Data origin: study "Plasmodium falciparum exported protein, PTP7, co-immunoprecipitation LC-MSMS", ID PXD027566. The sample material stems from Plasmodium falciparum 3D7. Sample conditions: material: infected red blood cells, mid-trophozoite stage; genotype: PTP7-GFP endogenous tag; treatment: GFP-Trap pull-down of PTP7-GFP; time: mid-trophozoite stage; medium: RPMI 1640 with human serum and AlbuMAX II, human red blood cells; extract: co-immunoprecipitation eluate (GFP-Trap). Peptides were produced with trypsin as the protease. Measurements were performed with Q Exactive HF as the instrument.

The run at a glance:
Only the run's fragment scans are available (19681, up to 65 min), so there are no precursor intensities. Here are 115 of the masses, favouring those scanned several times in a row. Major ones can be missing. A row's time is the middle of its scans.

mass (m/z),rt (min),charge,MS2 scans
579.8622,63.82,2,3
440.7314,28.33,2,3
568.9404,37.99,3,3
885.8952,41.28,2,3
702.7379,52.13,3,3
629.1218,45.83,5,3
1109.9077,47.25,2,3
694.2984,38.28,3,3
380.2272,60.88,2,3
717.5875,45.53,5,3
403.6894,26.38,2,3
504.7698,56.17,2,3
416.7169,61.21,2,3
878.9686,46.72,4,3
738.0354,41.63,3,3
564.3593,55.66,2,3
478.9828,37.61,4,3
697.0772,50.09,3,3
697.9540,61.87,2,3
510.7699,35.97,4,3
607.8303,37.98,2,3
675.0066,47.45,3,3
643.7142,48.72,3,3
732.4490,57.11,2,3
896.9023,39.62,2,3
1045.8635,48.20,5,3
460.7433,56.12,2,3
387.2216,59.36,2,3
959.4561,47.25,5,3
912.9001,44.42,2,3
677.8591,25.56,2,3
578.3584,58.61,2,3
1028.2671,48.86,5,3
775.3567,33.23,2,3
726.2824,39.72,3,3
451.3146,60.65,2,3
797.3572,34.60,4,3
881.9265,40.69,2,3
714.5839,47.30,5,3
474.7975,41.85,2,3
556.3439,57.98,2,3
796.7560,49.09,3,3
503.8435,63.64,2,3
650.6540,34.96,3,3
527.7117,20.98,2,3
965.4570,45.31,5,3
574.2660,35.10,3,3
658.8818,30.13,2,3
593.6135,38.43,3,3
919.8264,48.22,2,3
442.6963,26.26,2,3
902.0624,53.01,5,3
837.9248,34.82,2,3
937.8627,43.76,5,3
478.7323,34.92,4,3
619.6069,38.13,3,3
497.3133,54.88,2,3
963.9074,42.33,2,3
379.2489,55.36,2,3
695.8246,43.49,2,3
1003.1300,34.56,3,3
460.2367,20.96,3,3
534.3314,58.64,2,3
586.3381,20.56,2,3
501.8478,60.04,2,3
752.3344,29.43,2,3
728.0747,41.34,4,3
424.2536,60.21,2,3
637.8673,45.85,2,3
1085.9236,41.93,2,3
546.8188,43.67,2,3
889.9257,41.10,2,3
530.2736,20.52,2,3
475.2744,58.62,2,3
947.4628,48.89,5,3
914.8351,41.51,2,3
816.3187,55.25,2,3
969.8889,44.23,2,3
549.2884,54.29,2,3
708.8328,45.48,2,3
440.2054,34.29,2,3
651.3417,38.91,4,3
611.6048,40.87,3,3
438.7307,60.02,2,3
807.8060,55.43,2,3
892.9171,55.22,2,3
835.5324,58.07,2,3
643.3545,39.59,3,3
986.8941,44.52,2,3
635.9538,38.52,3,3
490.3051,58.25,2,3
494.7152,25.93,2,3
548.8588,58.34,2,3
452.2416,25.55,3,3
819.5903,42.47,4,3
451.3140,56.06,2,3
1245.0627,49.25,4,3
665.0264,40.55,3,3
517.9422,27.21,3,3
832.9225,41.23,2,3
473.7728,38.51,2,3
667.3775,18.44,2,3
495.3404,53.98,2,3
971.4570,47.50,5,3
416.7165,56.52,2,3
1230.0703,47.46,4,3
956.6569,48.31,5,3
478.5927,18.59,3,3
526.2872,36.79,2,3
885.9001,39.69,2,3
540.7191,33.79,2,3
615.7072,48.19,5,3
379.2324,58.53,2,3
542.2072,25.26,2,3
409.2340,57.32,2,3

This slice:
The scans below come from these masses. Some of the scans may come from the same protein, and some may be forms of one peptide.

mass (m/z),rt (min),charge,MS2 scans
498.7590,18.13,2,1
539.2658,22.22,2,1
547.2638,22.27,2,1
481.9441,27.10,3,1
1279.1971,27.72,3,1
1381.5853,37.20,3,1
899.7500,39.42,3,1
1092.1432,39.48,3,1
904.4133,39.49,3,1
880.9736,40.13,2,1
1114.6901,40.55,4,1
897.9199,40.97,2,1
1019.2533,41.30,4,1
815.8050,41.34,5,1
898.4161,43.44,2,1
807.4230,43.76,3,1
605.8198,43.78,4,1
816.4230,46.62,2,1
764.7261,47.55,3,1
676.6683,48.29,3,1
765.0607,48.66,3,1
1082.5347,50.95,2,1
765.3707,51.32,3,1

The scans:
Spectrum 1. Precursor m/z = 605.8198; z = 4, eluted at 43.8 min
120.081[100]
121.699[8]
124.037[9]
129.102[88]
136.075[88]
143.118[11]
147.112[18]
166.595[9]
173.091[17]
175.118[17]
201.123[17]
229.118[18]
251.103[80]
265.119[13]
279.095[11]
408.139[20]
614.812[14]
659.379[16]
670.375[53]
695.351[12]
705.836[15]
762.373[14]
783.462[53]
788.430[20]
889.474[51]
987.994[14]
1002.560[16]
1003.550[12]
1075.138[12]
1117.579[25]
Marked peaks:
136.075,immonium Y
129.102,y1-H2O
251.103,DY-CO internal
783.462,b7
670.375,b6
889.474,y7
1117.579,y9
408.139,DYE internal
788.430,y6
147.112,y1
229.118,LD internal
201.123,LD-CO internal
1002.560,y8
659.379,y5
614.812,y10-H2O(2+)
279.095,DY internal
Proposed peptide: KLIEEGILDYEDLTENELRK (0.90)
From: Translocon component PTEX150 (PF3D7_1436300, Q8ILA1)

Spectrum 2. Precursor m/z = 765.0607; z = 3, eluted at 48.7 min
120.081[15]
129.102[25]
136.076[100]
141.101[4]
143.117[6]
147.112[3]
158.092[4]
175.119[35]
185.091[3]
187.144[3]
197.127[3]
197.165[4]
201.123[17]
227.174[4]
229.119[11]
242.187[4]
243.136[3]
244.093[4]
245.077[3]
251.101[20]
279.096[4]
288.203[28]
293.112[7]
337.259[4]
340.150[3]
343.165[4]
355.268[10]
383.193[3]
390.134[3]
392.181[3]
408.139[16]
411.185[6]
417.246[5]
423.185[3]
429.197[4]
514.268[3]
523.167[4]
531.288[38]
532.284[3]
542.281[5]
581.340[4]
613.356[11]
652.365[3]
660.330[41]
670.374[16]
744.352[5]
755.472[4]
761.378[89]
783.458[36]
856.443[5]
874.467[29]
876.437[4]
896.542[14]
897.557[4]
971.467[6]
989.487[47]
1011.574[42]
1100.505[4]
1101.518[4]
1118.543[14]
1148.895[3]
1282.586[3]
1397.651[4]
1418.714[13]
Marked peaks:
136.076,immonium Y
761.378,y6
989.487,y8
1011.574,b9
660.330,y5
531.288,y4
783.458,b7
175.119,y1
874.467,y7
288.203,y2
251.101,DY-CO internal
201.123,LD-CO internal
408.139,DYE internal
670.374,b6
1118.543,y9
896.542,b8
1418.714,b12
613.356,b5
229.119,LD internal
355.268,b3
293.112,YE internal
971.467,y8-H2O
744.352,y6-NH3
417.246,y3
856.443,y7-H2O
429.197,IEEG internal
158.092,y1-NH3
337.259,b3-H2O
1101.518,y9-NH3
523.167,DYED internal
244.093,EN internal
279.096,DY internal
227.174,LI internal
1100.505,y9-H2O
242.187,b2
514.268,y4-NH3
652.365,b6-H2O
392.181,LDY internal
245.077,ED internal
243.136,IE internal
Proposed peptide: KLIEEGILDYEDLTENELR selected as M+1 (0.99)
From: Translocon component PTEX150 (PF3D7_1436300, Q8ILA1)

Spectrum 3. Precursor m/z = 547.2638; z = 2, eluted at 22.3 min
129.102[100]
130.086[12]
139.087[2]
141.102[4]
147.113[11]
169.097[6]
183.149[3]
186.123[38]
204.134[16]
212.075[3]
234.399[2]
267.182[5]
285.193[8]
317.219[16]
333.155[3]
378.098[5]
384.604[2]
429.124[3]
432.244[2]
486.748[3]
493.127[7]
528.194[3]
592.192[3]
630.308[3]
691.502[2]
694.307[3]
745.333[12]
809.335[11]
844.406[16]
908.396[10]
Marked peaks:
129.102,y1-H2O
186.123,b2
317.219,y3
204.134,y2
844.406,y8-CH4SO
130.086,y1-NH3
745.333,y7-CH4SO
147.113,y1
809.335,y7
908.396,y8
285.193,b3
493.127,DDM(+15.99)D internal
169.097,b2-NH3
378.098,DDM(+15.99) internal
267.182,b3-H2O
630.308,y6-CH4SO
694.307,y6
432.244,y4
Proposed peptide: GKVDDM(+15.99)DIGK (0.99)
From: Translocon component PTEX150 (PF3D7_1436300, Q8ILA1)

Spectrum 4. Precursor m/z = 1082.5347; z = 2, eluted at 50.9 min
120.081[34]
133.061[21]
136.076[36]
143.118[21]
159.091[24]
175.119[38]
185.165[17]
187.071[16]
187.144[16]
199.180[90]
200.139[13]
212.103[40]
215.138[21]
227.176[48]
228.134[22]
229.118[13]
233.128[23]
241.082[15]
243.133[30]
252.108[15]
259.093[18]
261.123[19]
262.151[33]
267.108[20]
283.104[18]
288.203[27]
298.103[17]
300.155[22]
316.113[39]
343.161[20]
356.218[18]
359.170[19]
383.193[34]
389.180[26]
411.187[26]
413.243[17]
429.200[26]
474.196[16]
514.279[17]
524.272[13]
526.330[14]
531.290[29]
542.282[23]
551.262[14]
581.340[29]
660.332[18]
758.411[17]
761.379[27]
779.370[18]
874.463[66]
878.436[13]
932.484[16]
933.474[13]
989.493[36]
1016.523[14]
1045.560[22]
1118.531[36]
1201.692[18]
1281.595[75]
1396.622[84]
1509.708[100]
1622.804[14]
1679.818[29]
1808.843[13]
Marked peaks:
1509.708,y12
199.180,a2
1396.622,y11
1281.595,y10
874.463,y7
227.176,b2
316.113,EEG internal
175.119,y1
136.076,immonium Y
989.493,y8
1118.531,y9
243.133,IE internal
531.290,y4
1679.818,y14
288.203,y2
761.379,y6
429.200,IEEG internal
542.282,b5
300.155,EGI internal
215.138,LT internal
259.093,EE internal
356.218,b3
660.332,y5
298.103,EEG-H2O internal
413.243,EGIL internal
187.144,LT-CO internal
187.071,EG internal
241.082,EE-H2O internal
1622.804,y13
551.262,y9-NH3(2+)
524.272,b5-H2O
229.118,LD internal
1808.843,y15
Proposed peptide: LIEEGILDYEDLTENELR (0.99)
From: Translocon component PTEX150 (PF3D7_1436300, Q8ILA1)

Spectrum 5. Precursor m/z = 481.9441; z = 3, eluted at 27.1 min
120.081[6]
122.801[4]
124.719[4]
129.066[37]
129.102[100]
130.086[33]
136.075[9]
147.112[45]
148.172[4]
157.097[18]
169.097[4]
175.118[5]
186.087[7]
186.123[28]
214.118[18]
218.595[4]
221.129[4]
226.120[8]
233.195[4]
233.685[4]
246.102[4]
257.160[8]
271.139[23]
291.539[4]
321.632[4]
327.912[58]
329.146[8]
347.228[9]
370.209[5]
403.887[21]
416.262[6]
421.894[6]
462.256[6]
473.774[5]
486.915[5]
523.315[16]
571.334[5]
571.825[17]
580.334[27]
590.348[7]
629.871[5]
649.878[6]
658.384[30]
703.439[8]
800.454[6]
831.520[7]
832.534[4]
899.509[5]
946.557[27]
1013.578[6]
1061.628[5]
Marked peaks:
129.102,y1-H2O
147.112,y1
129.066,b2
130.086,y1-NH3
658.384,y12(2+)
186.123,VN-CO internal
946.557,y8
580.334,y10(2+)
271.139,GVN internal
157.097,GV internal
214.118,VN internal
571.825,y10-NH3(2+)
523.315,y9(2+)
347.228,y3
703.439,y6
329.146,NVD internal
186.087,b3
590.348,y5
831.520,y7
649.878,y12-NH3(2+)
462.256,y4
416.262,y7(2+)
473.774,y8(2+)
629.871,y11(2+)
370.209,GVNV internal
571.334,y10-H2O(2+)
Proposed peptide: GAGVNVDKIKDSIK (0.99)
From: Translocon component PTEX150 (PF3D7_1436300, Q8ILA1)

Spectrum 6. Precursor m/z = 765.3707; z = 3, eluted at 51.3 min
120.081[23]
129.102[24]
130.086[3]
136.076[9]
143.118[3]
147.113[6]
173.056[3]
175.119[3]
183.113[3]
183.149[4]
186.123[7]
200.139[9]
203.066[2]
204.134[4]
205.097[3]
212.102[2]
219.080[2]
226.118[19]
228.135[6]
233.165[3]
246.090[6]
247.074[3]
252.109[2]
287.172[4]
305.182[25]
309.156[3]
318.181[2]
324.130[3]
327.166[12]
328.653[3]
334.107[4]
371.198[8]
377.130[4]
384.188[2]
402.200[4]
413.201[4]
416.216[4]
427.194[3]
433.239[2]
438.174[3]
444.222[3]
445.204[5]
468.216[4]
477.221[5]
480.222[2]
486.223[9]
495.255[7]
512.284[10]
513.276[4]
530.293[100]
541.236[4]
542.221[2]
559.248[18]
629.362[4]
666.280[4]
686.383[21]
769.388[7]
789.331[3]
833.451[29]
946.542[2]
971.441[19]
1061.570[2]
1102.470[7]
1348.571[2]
Marked peaks:
530.293,y5
833.451,y8
305.182,y3
129.102,y1-H2O
120.081,immonium F
686.383,y7
226.118,PQ internal
971.441,b10
559.248,b6
327.166,PQT internal
512.284,y5-H2O
200.139,NI-CO internal
486.223,b10(2+)
769.388,b8
186.123,y2-H2O
246.090,MN internal
228.135,NI internal
147.113,y1
445.204,b5
477.221,b10-H2O(2+)
204.134,y2
629.362,y6
413.201,PLSD internal
416.216,y4-NH3
541.236,b6-H2O
287.172,y3-H2O
377.130,MMN internal
334.107,SDM internal
328.653,b7(2+)
173.056,b2
247.074,DM internal
427.194,b5-H2O
130.086,y1-NH3
309.156,PQT-H2O internal
205.097,FG internal
384.188,PQTG internal
219.080,DM-CO internal
212.102,NP internal
542.221,b6-NH3
318.181,IFG internal
203.066,SD internal
433.239,y4
946.542,y9
Proposed peptide: DGSGKNPLSDMMNIFGVPQTGK selected as M+1 (0.90) / DGSGKNPLSDMMN(+0.98)IFGVPQTGK (0.10)
Either deamidation, or the instrument picked a heavier isotope.
From: Translocon component PTEX150 (PF3D7_1436300, Q8ILA1)

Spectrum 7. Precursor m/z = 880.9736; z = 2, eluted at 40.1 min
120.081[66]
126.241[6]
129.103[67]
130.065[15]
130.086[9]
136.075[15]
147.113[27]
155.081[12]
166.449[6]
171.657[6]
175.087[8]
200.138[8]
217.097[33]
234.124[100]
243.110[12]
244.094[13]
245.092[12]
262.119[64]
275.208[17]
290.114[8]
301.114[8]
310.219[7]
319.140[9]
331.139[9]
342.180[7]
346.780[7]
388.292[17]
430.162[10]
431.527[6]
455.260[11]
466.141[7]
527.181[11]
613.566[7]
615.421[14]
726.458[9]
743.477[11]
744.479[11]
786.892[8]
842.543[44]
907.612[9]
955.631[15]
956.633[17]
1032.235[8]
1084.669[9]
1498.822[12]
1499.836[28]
Marked peaks:
234.124,a2
129.103,y1-H2O
120.081,immonium F
262.119,b2
842.543,y7
1499.836,y14+i
147.113,y1
275.208,y2
388.292,y3
956.633,y8+i
955.631,y8
615.421,y5
244.094,NE internal
243.110,QN internal
1498.822,y14
245.092,b2-NH3
744.479,y6+i
455.260,IVQN internal
743.477,y6
319.140,b3
1084.669,y9
130.086,y1-NH3
301.114,ADN internal
342.180,VQN internal
Proposed peptide: NFGGADNEIVQNILKK selected as M+1 (0.99)
From: Translocon component PTEX150 (PF3D7_1436300, Q8ILA1)

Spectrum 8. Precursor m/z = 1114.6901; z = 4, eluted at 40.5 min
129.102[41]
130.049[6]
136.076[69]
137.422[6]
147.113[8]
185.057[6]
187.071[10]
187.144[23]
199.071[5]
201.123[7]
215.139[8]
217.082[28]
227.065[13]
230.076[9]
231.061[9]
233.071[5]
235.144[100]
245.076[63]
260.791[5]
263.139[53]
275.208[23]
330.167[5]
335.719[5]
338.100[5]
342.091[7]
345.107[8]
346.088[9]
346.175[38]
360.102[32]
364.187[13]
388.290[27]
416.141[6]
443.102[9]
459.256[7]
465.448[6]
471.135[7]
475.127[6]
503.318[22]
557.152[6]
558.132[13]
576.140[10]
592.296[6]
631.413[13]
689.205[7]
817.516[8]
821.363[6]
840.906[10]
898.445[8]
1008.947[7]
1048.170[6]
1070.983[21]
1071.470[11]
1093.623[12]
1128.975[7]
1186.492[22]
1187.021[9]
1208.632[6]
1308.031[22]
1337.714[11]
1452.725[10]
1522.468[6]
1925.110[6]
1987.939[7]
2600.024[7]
Marked peaks:
235.144,a2
136.076,immonium Y
245.076,DE internal
263.139,b2
129.102,y1-H2O
346.175,b3-H2O
360.102,DED internal
217.082,DE-CO internal
388.290,y3
275.208,y2
187.144,TI-CO internal
503.318,y4
1308.031,y22(2+)
1070.983,y18(2+)
364.187,b3
631.413,y5
227.065,DE-H2O internal
1093.623,y9
1337.714,y11
187.071,DA internal
1452.725,y12
840.906,y14(2+)
231.061,DD internal
346.088,DDD internal
230.076,DN internal
898.445,y15(2+)
817.516,y7
147.113,y1
215.139,TI internal
342.091,DED-H2O internal
201.123,VT internal
459.256,b4-H2O
1208.632,y10
475.127,DEDD internal
592.296,b5
416.141,DNDA internal
821.363,b7
330.167,TID internal
Proposed peptide: YVTIDNDDDNDADEDEDEDDDDDDDLDEDEFSVKDIKK selected as M+2 (0.85)
From: Translocon component PTEX150 (PF3D7_1436300, Q8ILA1)

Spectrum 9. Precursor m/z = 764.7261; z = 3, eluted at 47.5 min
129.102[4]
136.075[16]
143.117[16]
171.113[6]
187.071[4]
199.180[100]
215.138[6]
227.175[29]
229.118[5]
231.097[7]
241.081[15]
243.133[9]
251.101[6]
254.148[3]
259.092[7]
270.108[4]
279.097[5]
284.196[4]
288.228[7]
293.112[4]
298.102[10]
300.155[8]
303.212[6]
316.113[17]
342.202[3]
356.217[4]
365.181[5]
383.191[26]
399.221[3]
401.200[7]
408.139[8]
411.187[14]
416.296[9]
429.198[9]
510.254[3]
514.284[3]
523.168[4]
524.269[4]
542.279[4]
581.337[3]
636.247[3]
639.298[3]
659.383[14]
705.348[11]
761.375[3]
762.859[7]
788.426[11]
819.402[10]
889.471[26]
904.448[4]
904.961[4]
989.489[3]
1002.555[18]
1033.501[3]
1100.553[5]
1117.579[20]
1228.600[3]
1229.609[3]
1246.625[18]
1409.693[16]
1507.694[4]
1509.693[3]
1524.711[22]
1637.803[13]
Compared with scan 1, the neutral mass is about 128.09 Da lighter. The peaks in common include scan 1's y5, y6, y7, y8 and y9. Moved by the same mass: that scan's b6 to 542.279 (b5 here).
Marked peaks:
199.180,a2
227.175,b2
889.471,y7
1524.711,y12
1117.579,y9
1246.625,y10
1002.555,y8
316.113,EEG internal
1409.693,y11
136.075,immonium Y
143.117,GI-CO internal
241.081,EE-H2O internal
659.383,y5
1637.803,y13
705.348,y11(2+)
788.426,y6
298.102,EEG-H2O internal
819.402,y13(2+)
416.296,y3
243.133,IE internal
429.198,IEEG internal
408.139,DYE internal
300.155,EGI internal
762.859,y12(2+)
259.092,EE internal
231.097,TE internal
171.113,GI internal
215.138,LT internal
251.101,DY-CO internal
303.212,y2
279.097,DY internal
229.118,LD internal
1100.553,y9-NH3
129.102,y1-H2O
524.269,b5-H2O
1507.694,y12-NH3
293.112,YE internal
284.196,GIL internal
187.071,EG internal
523.168,DYED internal
542.279,b5
904.448,y15(2+)
356.217,b3
1229.609,y10-NH3
514.284,a5
399.221,GILD internal
1033.501,y17(2+)
342.202,ILD internal
1228.600,y10-H2O
Proposed peptide: LIEEGILDYEDLTENELRK (0.99)
From: Translocon component PTEX150 (PF3D7_1436300, Q8ILA1)

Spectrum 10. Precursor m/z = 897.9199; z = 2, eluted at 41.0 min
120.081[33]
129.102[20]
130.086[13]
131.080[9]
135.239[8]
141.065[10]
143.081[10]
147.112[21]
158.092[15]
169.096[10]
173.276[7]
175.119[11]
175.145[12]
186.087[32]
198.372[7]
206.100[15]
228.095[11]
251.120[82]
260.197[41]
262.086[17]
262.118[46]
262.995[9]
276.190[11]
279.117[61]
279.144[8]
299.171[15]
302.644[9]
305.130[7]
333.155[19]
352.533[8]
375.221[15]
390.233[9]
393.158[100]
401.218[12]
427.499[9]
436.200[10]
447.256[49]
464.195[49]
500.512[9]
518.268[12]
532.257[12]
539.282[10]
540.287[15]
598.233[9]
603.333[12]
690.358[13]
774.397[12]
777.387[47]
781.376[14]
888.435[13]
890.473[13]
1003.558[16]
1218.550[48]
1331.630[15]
Marked peaks:
393.158,b3
251.120,a2
279.117,b2
464.195,b4
1218.550,y11
262.118,FN internal
260.197,y2
120.081,immonium F
186.087,NA internal
147.112,y1
129.102,y1-H2O
333.155,FNA internal
375.221,y3
299.171,NAL internal
158.092,NA-CO internal
1331.630,y12
888.435,y8
130.086,y1-NH3
774.397,y7
603.333,y5
436.200,a4
Proposed peptide: MFNALSNENGNLDDLK (0.99)
From: Translocon component PTEX150 (PF3D7_1436300, Q8ILA1)

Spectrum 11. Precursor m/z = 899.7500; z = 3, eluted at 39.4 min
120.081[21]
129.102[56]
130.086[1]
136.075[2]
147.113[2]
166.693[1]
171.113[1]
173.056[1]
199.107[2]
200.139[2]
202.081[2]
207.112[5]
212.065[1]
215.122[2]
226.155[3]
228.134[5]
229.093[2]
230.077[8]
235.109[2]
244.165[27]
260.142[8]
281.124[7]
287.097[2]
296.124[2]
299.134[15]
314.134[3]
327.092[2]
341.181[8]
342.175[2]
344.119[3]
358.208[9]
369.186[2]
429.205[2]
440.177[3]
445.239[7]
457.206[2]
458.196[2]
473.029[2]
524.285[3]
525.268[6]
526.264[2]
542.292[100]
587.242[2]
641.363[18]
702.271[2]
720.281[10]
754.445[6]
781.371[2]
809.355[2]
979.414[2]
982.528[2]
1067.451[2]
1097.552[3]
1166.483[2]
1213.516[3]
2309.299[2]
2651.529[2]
Marked peaks:
542.292,y5
129.102,y1-H2O
244.165,y2
120.081,immonium F
641.363,y6
299.134,PSN internal
358.208,y3
230.077,ND internal
341.181,y3-NH3
260.142,b2
281.124,PSN-H2O internal
445.239,y4
754.445,y7
525.268,y5-NH3
207.112,SF-CO internal
228.134,NL internal
1097.552,y10
344.119,DNN internal
314.134,PTD internal
524.285,y5-H2O
1213.516,b11
226.155,y2-H2O
147.113,y1
229.093,NN internal
457.206,DNNL internal
202.081,SN internal
287.097,NDG internal
200.139,NL-CO internal
979.414,b9
296.124,PTD-H2O internal
982.528,y9
235.109,SF internal
199.107,PT internal
342.175,NNL internal
130.086,y1-NH3
171.113,PT-CO internal
173.056,DG internal
Proposed peptide: MKPTDGSFDSFNDGVDNNLVPSNPK selected as M+2 (0.98)
From: Translocon component PTEX150 (PF3D7_1436300, Q8ILA1)

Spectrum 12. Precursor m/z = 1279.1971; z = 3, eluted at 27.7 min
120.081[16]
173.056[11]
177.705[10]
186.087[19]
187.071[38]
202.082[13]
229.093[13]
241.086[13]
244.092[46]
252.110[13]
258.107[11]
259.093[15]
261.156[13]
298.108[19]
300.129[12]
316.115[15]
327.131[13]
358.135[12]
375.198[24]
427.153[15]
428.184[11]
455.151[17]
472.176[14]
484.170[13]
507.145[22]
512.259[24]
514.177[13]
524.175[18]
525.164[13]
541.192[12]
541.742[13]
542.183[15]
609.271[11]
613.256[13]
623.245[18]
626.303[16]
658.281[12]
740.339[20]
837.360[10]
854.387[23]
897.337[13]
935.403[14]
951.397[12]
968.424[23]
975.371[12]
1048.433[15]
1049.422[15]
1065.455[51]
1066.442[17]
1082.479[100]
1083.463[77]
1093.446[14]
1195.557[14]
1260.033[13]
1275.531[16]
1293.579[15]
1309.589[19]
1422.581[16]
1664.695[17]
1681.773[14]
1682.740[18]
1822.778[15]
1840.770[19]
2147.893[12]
Marked peaks:
1082.479,y9
1065.455,y9-NH3
244.092,b3
187.071,DA internal
375.198,y3
512.259,y4
968.424,y8
854.387,y7
740.339,y6
186.087,AN internal
1309.589,y11
1840.770,y16
1682.740,y14
1664.695,y14-H2O
455.151,b5-NH3
626.303,y5
120.081,immonium F
1822.778,y16-H2O
259.093,EE internal
542.183,b6-NH3
316.115,EGE internal
1093.446,y19-H2O(2+)
472.176,b5
1195.557,y10
252.110,NH internal
1260.033,y22(2+)
261.156,y2
541.742,y9(2+)
229.093,NN internal
202.082,NS internal
358.135,b4
541.192,b6-H2O
951.397,y8-NH3
300.129,ANN internal
658.281,b7
609.271,y5-NH3
258.107,QE internal
173.056,b2
837.360,y7-NH3
Proposed peptide: GDANNSVNTQEGEGEEESFSAN(+0.98)EENINNNNNHNNK selected as M+1 (0.60) / GDANNSVNTQEGEGEEESFSANEENINNNNNHNNK selected as M+2 (0.25)
Either deamidation, or the instrument picked a heavier isotope.
From: Translocon component PTEX150 (PF3D7_1436300, Q8ILA1)

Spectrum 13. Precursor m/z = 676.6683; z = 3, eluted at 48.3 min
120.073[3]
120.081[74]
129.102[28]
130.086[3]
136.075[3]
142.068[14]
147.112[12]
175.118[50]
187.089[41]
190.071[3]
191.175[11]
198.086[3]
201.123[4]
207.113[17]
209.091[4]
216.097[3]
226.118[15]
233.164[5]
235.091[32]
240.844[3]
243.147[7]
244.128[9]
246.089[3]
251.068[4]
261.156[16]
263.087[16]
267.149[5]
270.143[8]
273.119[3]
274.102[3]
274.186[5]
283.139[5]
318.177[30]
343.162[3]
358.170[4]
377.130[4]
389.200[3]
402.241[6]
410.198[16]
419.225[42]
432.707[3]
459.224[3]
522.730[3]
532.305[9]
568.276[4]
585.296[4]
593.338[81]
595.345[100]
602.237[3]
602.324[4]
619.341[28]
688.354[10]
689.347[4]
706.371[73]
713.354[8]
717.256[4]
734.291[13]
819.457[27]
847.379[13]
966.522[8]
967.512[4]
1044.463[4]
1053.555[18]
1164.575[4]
Marked peaks:
120.081,immonium F
706.371,y7
419.225,y4
235.091,a2
318.177,y3
129.102,y1-H2O
619.341,y6
819.457,y8
1053.555,y10
261.156,y2
263.087,b2
847.379,b7
734.291,b6
147.112,y1
688.354,y7-H2O
244.128,y2-NH3
532.305,y5
966.522,y9
1164.575,y11-NH3
689.347,y7-NH3
201.123,LS internal
377.130,b3
358.170,NKD internal
1044.463,b9-H2O
198.086,QS-H2O internal
389.200,SSLT internal
343.162,DNL internal
273.119,TGN internal
130.086,y1-NH3
602.237,b5-H2O
246.089,MN internal
216.097,QS internal
522.730,b9-H2O(2+)
Proposed peptide: MMNKDNLQSFLSSLTGNK (0.99)
From: Translocon component PTEX150 (PF3D7_1436300, Q8ILA1)

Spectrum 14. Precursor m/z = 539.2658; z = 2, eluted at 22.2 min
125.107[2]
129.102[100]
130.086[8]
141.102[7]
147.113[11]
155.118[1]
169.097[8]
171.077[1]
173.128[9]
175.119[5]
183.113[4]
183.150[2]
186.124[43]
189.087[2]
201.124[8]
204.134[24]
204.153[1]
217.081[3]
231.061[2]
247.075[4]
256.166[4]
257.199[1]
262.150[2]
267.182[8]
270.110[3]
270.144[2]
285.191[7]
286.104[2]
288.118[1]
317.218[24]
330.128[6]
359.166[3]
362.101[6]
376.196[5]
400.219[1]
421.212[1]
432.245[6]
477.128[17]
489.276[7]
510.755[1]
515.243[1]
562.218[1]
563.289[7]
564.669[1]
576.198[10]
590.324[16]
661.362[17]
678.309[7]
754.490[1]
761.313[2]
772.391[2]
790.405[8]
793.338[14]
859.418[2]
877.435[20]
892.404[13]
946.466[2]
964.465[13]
Compared with scan 3, the neutral mass is about 16.00 Da lighter. The peaks in common include scan 3's b2, b3, y1, y2, y3 and y4. Moved by the same mass: that scan's y6 to 678.309, y7 to 793.338, y8 to 892.404.
Marked peaks:
129.102,y1-H2O
186.124,b2
204.134,y2
317.218,y3
477.128,DDMD internal
793.338,y7
892.404,y8
147.113,y1
267.182,b3-H2O
169.097,b2-NH3
130.086,y1-NH3
285.191,b3
678.309,y6
563.289,y5
362.101,DDM internal
330.128,VDD internal
432.245,y4
761.313,b7
400.219,b4
515.243,b5
510.755,y9(2+)
257.199,a3
Proposed peptide: GKVDDMDIGK (0.99)
From: Translocon component PTEX150 (PF3D7_1436300, Q8ILA1)

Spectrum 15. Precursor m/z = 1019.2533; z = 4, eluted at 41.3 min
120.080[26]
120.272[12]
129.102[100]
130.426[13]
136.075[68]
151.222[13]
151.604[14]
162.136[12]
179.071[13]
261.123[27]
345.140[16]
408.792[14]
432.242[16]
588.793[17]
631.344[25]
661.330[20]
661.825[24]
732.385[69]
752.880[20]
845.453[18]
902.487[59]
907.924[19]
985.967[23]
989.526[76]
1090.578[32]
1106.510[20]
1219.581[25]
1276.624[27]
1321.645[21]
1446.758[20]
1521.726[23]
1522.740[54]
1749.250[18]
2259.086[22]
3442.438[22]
Marked peaks:
129.102,y1-H2O
989.526,y9
732.385,y6
136.075,immonium Y
902.487,y8
1522.740,y27(2+)
1090.578,y10
261.123,PY internal
1276.624,y23(2+)
120.080,immonium F
1219.581,y22-NH3(2+)
631.344,y5
1321.645,b11
661.330,b11(2+)
752.880,b13-NH3(2+)
1446.758,y13
345.140,NET internal
Proposed peptide: KLAKPDDNFYELSPYASDEKDLSLNETSGLTNEQLK selected as M+1 (0.90)
From: Translocon component PTEX150 (PF3D7_1436300, Q8ILA1)

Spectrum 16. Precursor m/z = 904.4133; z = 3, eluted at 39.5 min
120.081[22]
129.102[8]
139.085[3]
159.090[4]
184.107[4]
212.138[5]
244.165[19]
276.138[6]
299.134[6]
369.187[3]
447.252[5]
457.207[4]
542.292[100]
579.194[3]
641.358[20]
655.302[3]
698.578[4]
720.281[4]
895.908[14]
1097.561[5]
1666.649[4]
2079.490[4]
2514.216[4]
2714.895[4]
Marked peaks:
542.292,y5
120.081,immonium F
641.358,y6
244.165,y2
129.102,y1-H2O
276.138,b2
299.134,PSN internal
1097.561,y10
212.138,b2-CH4SO
457.207,b4-NH3
Proposed peptide: M(+15.99)KPTDGSFDSFNDGVDNNLVPSNPK (0.60)
From: Translocon component PTEX150 (PF3D7_1436300, Q8ILA1), if the peptide is right

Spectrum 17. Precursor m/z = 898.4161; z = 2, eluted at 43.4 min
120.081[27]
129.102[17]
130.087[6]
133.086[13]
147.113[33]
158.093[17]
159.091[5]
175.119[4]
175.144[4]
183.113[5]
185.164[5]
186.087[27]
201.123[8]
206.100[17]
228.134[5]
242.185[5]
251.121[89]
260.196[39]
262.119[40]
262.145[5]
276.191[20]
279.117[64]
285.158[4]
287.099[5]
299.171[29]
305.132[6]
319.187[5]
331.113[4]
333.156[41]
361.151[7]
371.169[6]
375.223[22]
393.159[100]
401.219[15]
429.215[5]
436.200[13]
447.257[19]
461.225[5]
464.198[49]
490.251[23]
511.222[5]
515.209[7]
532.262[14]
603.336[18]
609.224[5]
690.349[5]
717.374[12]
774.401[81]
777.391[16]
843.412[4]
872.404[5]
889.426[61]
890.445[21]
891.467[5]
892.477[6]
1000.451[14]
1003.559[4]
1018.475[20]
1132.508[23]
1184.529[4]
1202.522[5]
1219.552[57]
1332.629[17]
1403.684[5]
Against scan 10, this peptide measures about 0.99 Da heavier. Recurring here: scan 10's b2, b3, b4, y1, y2, y3, y5 and y7. Shifted by that mass: that scan's y8 to 889.426, y11 to 1219.552, y12 to 1332.629.
Marked peaks:
393.159,b3
251.121,a2
774.401,y7
279.117,b2
889.426,y8
1219.552,y11
464.198,b4
333.156,FNA internal
262.119,FN internal
260.196,y2
147.113,y1
299.171,NAL internal
186.087,NA internal
120.081,immonium F
1132.508,y10
490.251,y4
375.223,y3
1018.475,y9
603.336,y5
158.093,NA-CO internal
129.102,y1-H2O
1332.629,y12
1000.451,y9-H2O
436.200,a4
717.374,y6
201.123,LS internal
130.087,y1-NH3
228.134,NL internal
1202.522,y11-NH3
287.099,N(+0.98)GN internal
183.113,LS-H2O internal
872.404,y8-NH3
242.185,y2-H2O
285.158,GNL internal
Proposed peptide: MFNALSNEN(+0.98)GNLDDLK (0.99)
From: Translocon component PTEX150 (PF3D7_1436300, Q8ILA1)

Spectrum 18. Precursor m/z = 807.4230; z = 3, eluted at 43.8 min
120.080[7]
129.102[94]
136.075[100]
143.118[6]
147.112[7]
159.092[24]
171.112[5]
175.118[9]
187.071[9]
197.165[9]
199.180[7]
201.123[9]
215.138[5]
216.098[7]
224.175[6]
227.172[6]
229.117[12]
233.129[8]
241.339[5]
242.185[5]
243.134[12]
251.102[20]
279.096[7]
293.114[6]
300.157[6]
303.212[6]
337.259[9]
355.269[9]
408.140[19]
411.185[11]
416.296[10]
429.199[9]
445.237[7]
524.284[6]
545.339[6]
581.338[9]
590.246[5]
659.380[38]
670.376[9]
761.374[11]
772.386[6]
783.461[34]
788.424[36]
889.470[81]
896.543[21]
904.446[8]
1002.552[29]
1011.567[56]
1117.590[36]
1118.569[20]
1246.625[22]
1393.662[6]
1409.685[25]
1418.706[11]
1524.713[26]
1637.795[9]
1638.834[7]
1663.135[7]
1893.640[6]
Same neutral mass as scan 1, in a different charge state and at about the same time. Shared peaks include scan 1's b6, b7, y1, y5, y6, y7, y8 and y9.
Marked peaks:
136.075,immonium Y
129.102,y1-H2O
889.470,y7
1011.567,b9
659.380,y5
788.424,y6
1117.590,y9
783.461,b7
1002.552,y8
1524.713,y12
1409.685,y11
1246.625,y10
896.543,b8
251.102,DY-CO internal
408.140,DYE internal
243.134,IE internal
229.117,LD internal
1418.706,b12
416.296,y3
337.259,b3-H2O
429.199,IEEG internal
355.269,b3
187.071,EG internal
1637.795,y13
670.376,b6
201.123,LD-CO internal
904.446,y15(2+)
279.096,DY internal
445.237,y7(2+)
147.112,y1
300.157,EGI internal
303.212,y2
224.175,b2-H2O
143.118,GI-CO internal
545.339,y4
293.114,YE internal
242.185,b2
171.112,GI internal
215.138,LT internal
Proposed peptide: KLIEEGILDYEDLTENELRK (0.99)
From: Translocon component PTEX150 (PF3D7_1436300, Q8ILA1)

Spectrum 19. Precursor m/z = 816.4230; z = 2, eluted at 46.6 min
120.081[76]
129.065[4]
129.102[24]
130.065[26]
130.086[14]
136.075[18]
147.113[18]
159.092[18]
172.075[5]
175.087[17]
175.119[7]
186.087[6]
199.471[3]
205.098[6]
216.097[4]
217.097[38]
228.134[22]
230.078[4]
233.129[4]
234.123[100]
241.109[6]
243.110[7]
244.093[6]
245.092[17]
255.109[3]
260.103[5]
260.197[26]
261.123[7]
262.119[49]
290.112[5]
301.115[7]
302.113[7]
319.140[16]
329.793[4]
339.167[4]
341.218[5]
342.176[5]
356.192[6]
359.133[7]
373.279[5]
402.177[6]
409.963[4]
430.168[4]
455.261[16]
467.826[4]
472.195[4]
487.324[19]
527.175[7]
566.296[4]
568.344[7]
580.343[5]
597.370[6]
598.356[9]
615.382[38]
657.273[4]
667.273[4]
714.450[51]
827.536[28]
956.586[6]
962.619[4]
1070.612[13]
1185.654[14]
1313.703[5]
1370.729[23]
Marked peaks:
234.123,a2
120.081,immonium F
714.450,y6
262.119,b2
615.382,y5
827.536,y7
260.197,y2
129.102,y1-H2O
1370.729,y13
228.134,VQ internal
487.324,y4
147.113,y1
245.092,b2-NH3
319.140,b3
455.261,IVQN internal
130.086,y1-NH3
1185.654,y10
1070.612,y9
598.356,y5-NH3
302.113,b3-NH3
359.133,b4-NH3
301.115,ADN internal
243.110,QN internal
186.087,GGA internal
356.192,QNI internal
205.098,FG internal
244.093,NE internal
956.586,y8
342.176,VQN internal
373.279,y3
341.218,IVQ internal
1313.703,y12
430.168,b5-NH3
230.078,DN internal
216.097,NE-CO internal
129.065,GA internal
Proposed peptide: NFGGADNEIVQNILK (0.99)
From: Translocon component PTEX150 (PF3D7_1436300, Q8ILA1)

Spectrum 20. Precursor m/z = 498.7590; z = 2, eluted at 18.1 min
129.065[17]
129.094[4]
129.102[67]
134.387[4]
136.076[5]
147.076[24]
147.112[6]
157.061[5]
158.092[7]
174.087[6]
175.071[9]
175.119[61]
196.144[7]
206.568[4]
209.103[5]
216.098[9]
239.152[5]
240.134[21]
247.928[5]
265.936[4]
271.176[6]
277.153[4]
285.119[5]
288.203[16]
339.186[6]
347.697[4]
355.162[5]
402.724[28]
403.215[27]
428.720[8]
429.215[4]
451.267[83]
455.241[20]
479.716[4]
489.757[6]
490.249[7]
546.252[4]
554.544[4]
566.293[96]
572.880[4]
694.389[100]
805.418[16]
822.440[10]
Marked peaks:
694.389,y5
566.293,y4
451.267,y3
175.119,y1
402.724,y6-H2O(2+)
403.215,y6-NH3(2+)
147.076,a2
455.241,y7(2+)
288.203,y2
805.418,y6-NH3
822.440,y6
216.098,SQ internal
175.071,b2
490.249,parent-NH3(2+)
158.092,y1-NH3
489.757,parent-H2O(2+)
339.186,y5-NH3(2+)
271.176,y2-NH3
136.076,immonium Y
285.119,b3-H2O
355.162,b6(2+)
157.061,b2-H2O
347.697,y5(2+)
277.153,YI internal
546.252,b5
Proposed peptide: SSQKDYIR (0.99)
From: Translocon component PTEX150 (PF3D7_1436300, Q8ILA1)

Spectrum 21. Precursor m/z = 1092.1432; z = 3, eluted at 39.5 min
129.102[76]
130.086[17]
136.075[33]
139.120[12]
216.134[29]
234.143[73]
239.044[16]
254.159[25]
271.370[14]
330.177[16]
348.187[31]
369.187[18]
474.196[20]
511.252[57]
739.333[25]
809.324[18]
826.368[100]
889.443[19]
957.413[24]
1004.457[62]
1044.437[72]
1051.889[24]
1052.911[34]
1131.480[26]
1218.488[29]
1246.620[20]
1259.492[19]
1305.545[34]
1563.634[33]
Marked peaks:
826.368,y7
129.102,y1-H2O
234.143,y2
1044.437,y9
1004.457,b9
511.252,y4
1305.545,y12
1563.634,y15
136.075,immonium Y
348.187,y3
216.134,b2
1218.488,y11
1131.480,y10
739.333,y6
957.413,y8
1246.620,b11
889.443,b8
130.086,y1-NH3
330.177,b3
Proposed peptide: SKNLMDSLDLESTNYGSNSSSSMSNNYNSK (0.99)
From: Translocon component PTEX150 (PF3D7_1436300, Q8ILA1)

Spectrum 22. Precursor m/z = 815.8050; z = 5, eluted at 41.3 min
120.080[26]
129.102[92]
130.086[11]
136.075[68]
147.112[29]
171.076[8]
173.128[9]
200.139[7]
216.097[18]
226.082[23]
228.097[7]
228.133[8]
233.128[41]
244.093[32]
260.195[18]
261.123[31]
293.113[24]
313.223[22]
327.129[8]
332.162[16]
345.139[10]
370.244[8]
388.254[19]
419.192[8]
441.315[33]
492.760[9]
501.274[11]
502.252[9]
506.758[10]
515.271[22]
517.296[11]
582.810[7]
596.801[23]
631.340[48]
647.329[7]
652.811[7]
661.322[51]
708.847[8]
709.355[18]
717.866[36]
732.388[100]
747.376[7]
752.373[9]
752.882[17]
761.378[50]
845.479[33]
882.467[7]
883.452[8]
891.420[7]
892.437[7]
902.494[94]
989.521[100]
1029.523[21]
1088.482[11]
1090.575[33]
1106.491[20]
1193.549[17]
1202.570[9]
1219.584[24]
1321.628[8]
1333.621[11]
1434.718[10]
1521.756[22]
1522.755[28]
Marked peaks:
989.521,y9
732.388,y6
902.494,y8
129.102,y1-H2O
136.075,immonium Y
661.322,b11(2+)
761.378,b13(2+)
631.340,y5
233.128,PY-CO internal
717.866,b12(2+)
845.479,y7
1090.575,y10
441.315,b4
244.093,NE internal
261.123,PY internal
147.112,y1
1522.755,b13+i
120.080,immonium F
293.113,YE internal
1219.584,y22-NH3(2+)
226.082,NE-H2O internal
596.801,b10(2+)
1521.756,b13
515.271,b9(2+)
313.223,b3
1029.523,b9
388.254,y3
216.097,TN internal
709.355,b12-NH3(2+)
260.195,y2
332.162,PYA internal
517.296,y4
130.086,y1-NH3
1434.718,b12
345.139,NET internal
506.758,b9-NH3(2+)
752.373,b13-H2O(2+)
1202.570,y11-NH3
1321.628,b11
419.192,SPYA internal
370.244,y3-H2O
228.133,LN internal
327.129,NET-H2O internal
652.811,b11-NH3(2+)
882.467,b8
200.139,AK internal
Proposed peptide: KLAKPDDNFYELSPYASDEKDLSLNETSGLTNEQLK selected as M+2 (0.95)
From: Translocon component PTEX150 (PF3D7_1436300, Q8ILA1)

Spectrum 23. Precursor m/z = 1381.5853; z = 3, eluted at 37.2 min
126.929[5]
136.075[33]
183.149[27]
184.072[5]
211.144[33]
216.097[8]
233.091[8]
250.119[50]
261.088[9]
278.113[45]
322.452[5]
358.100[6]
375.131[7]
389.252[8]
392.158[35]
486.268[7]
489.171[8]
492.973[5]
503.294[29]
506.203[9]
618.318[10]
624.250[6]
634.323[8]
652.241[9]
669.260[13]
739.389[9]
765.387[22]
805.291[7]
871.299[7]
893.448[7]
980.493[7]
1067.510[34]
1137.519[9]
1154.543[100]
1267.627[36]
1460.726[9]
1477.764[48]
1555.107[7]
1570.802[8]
Marked peaks:
1154.543,y10
250.119,a2
1477.764,y13
278.113,b2
1267.627,y11
392.158,b3
1067.510,y9
136.075,immonium Y
211.144,PL internal
503.294,y4
183.149,PL-CO internal
765.387,y6
669.260,b5
618.318,y5
652.241,b5-NH3
739.389,y13(2+)
1460.726,y13-NH3
506.203,b4
261.088,b2-NH3
1137.519,y10-NH3
389.252,y3
489.171,b4-NH3
634.323,y11(2+)
216.097,NT internal
375.131,b3-NH3
893.448,y7
980.493,y8
486.268,y4-NH3
Proposed peptide: NYNNYNTSQQEEDDNSFNENDEPLISSSQFDNNKK selected as M+1 (0.75)
From: Translocon component PTEX150 (PF3D7_1436300, Q8ILA1), if the peptide is right

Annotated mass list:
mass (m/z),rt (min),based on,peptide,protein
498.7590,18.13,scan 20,SSQKDYIR,Translocon component PTEX150 (Q8ILA1)
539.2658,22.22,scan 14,GKVDDMDIGK,Translocon component PTEX150 (Q8ILA1)
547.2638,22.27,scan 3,GKVDDM(+15.99)DIGK,Translocon component PTEX150 (Q8ILA1)
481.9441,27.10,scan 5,GAGVNVDKIKDSIK,Translocon component PTEX150 (Q8ILA1)
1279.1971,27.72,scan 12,GDANNSVNTQEGEGEEESFSAN(+0.98)EENINNNNNHNNK selected as M+1 (uncertain),Translocon component PTEX150 (Q8ILA1)
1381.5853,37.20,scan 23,NYNNYNTSQQEEDDNSFNENDEPLISSSQFDNNKK selected as M+1 (uncertain),"Translocon component PTEX150 (Q8ILA1), if the peptide is right"
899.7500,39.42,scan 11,MKPTDGSFDSFNDGVDNNLVPSNPK selected as M+2,Translocon component PTEX150 (Q8ILA1)
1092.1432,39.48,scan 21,SKNLMDSLDLESTNYGSNSSSSMSNNYNSK,Translocon component PTEX150 (Q8ILA1)
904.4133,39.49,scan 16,M(+15.99)KPTDGSFDSFNDGVDNNLVPSNPK (uncertain),"Translocon component PTEX150 (Q8ILA1), if the peptide is right"
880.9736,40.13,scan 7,NFGGADNEIVQNILKK selected as M+1,Translocon component PTEX150 (Q8ILA1)
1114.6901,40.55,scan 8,YVTIDNDDDNDADEDEDEDDDDDDDLDEDEFSVKDIKK selected as M+2,Translocon component PTEX150 (Q8ILA1)
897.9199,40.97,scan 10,MFNALSNENGNLDDLK,Translocon component PTEX150 (Q8ILA1)
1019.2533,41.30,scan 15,KLAKPDDNFYELSPYASDEKDLSLNETSGLTNEQLK selected as M+1,Translocon component PTEX150 (Q8ILA1)
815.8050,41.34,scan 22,KLAKPDDNFYELSPYASDEKDLSLNETSGLTNEQLK selected as M+2,Translocon component PTEX150 (Q8ILA1)
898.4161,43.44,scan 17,MFNALSNEN(+0.98)GNLDDLK,Translocon component PTEX150 (Q8ILA1)
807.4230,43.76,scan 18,KLIEEGILDYEDLTENELRK,Translocon component PTEX150 (Q8ILA1)
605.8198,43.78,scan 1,KLIEEGILDYEDLTENELRK,Translocon component PTEX150 (Q8ILA1)
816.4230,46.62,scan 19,NFGGADNEIVQNILK,Translocon component PTEX150 (Q8ILA1)
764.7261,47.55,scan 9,LIEEGILDYEDLTENELRK,Translocon component PTEX150 (Q8ILA1)
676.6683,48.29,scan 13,MMNKDNLQSFLSSLTGNK,Translocon component PTEX150 (Q8ILA1)
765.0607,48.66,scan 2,KLIEEGILDYEDLTENELR selected as M+1,Translocon component PTEX150 (Q8ILA1)
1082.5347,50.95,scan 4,LIEEGILDYEDLTENELR,Translocon component PTEX150 (Q8ILA1)
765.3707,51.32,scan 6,DGSGKNPLSDMMNIFGVPQTGK selected as M+1,Translocon component PTEX150 (Q8ILA1)

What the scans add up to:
- Scans 1, 2, 3, 4, 5, 6, 7, 8, 9, 10, 11, 12, 13, 14, 15, 17, 18, 19, 20, 21 and 22: 17 peptides of Translocon component PTEX150 (PF3D7_1436300, Q8ILA1). These scans cover residues 221-270, 299-312, 361-401, 474-508, 555-584, 596-603 and 621-728 of its 993 residues. Scans 16 and 23 may belong here too.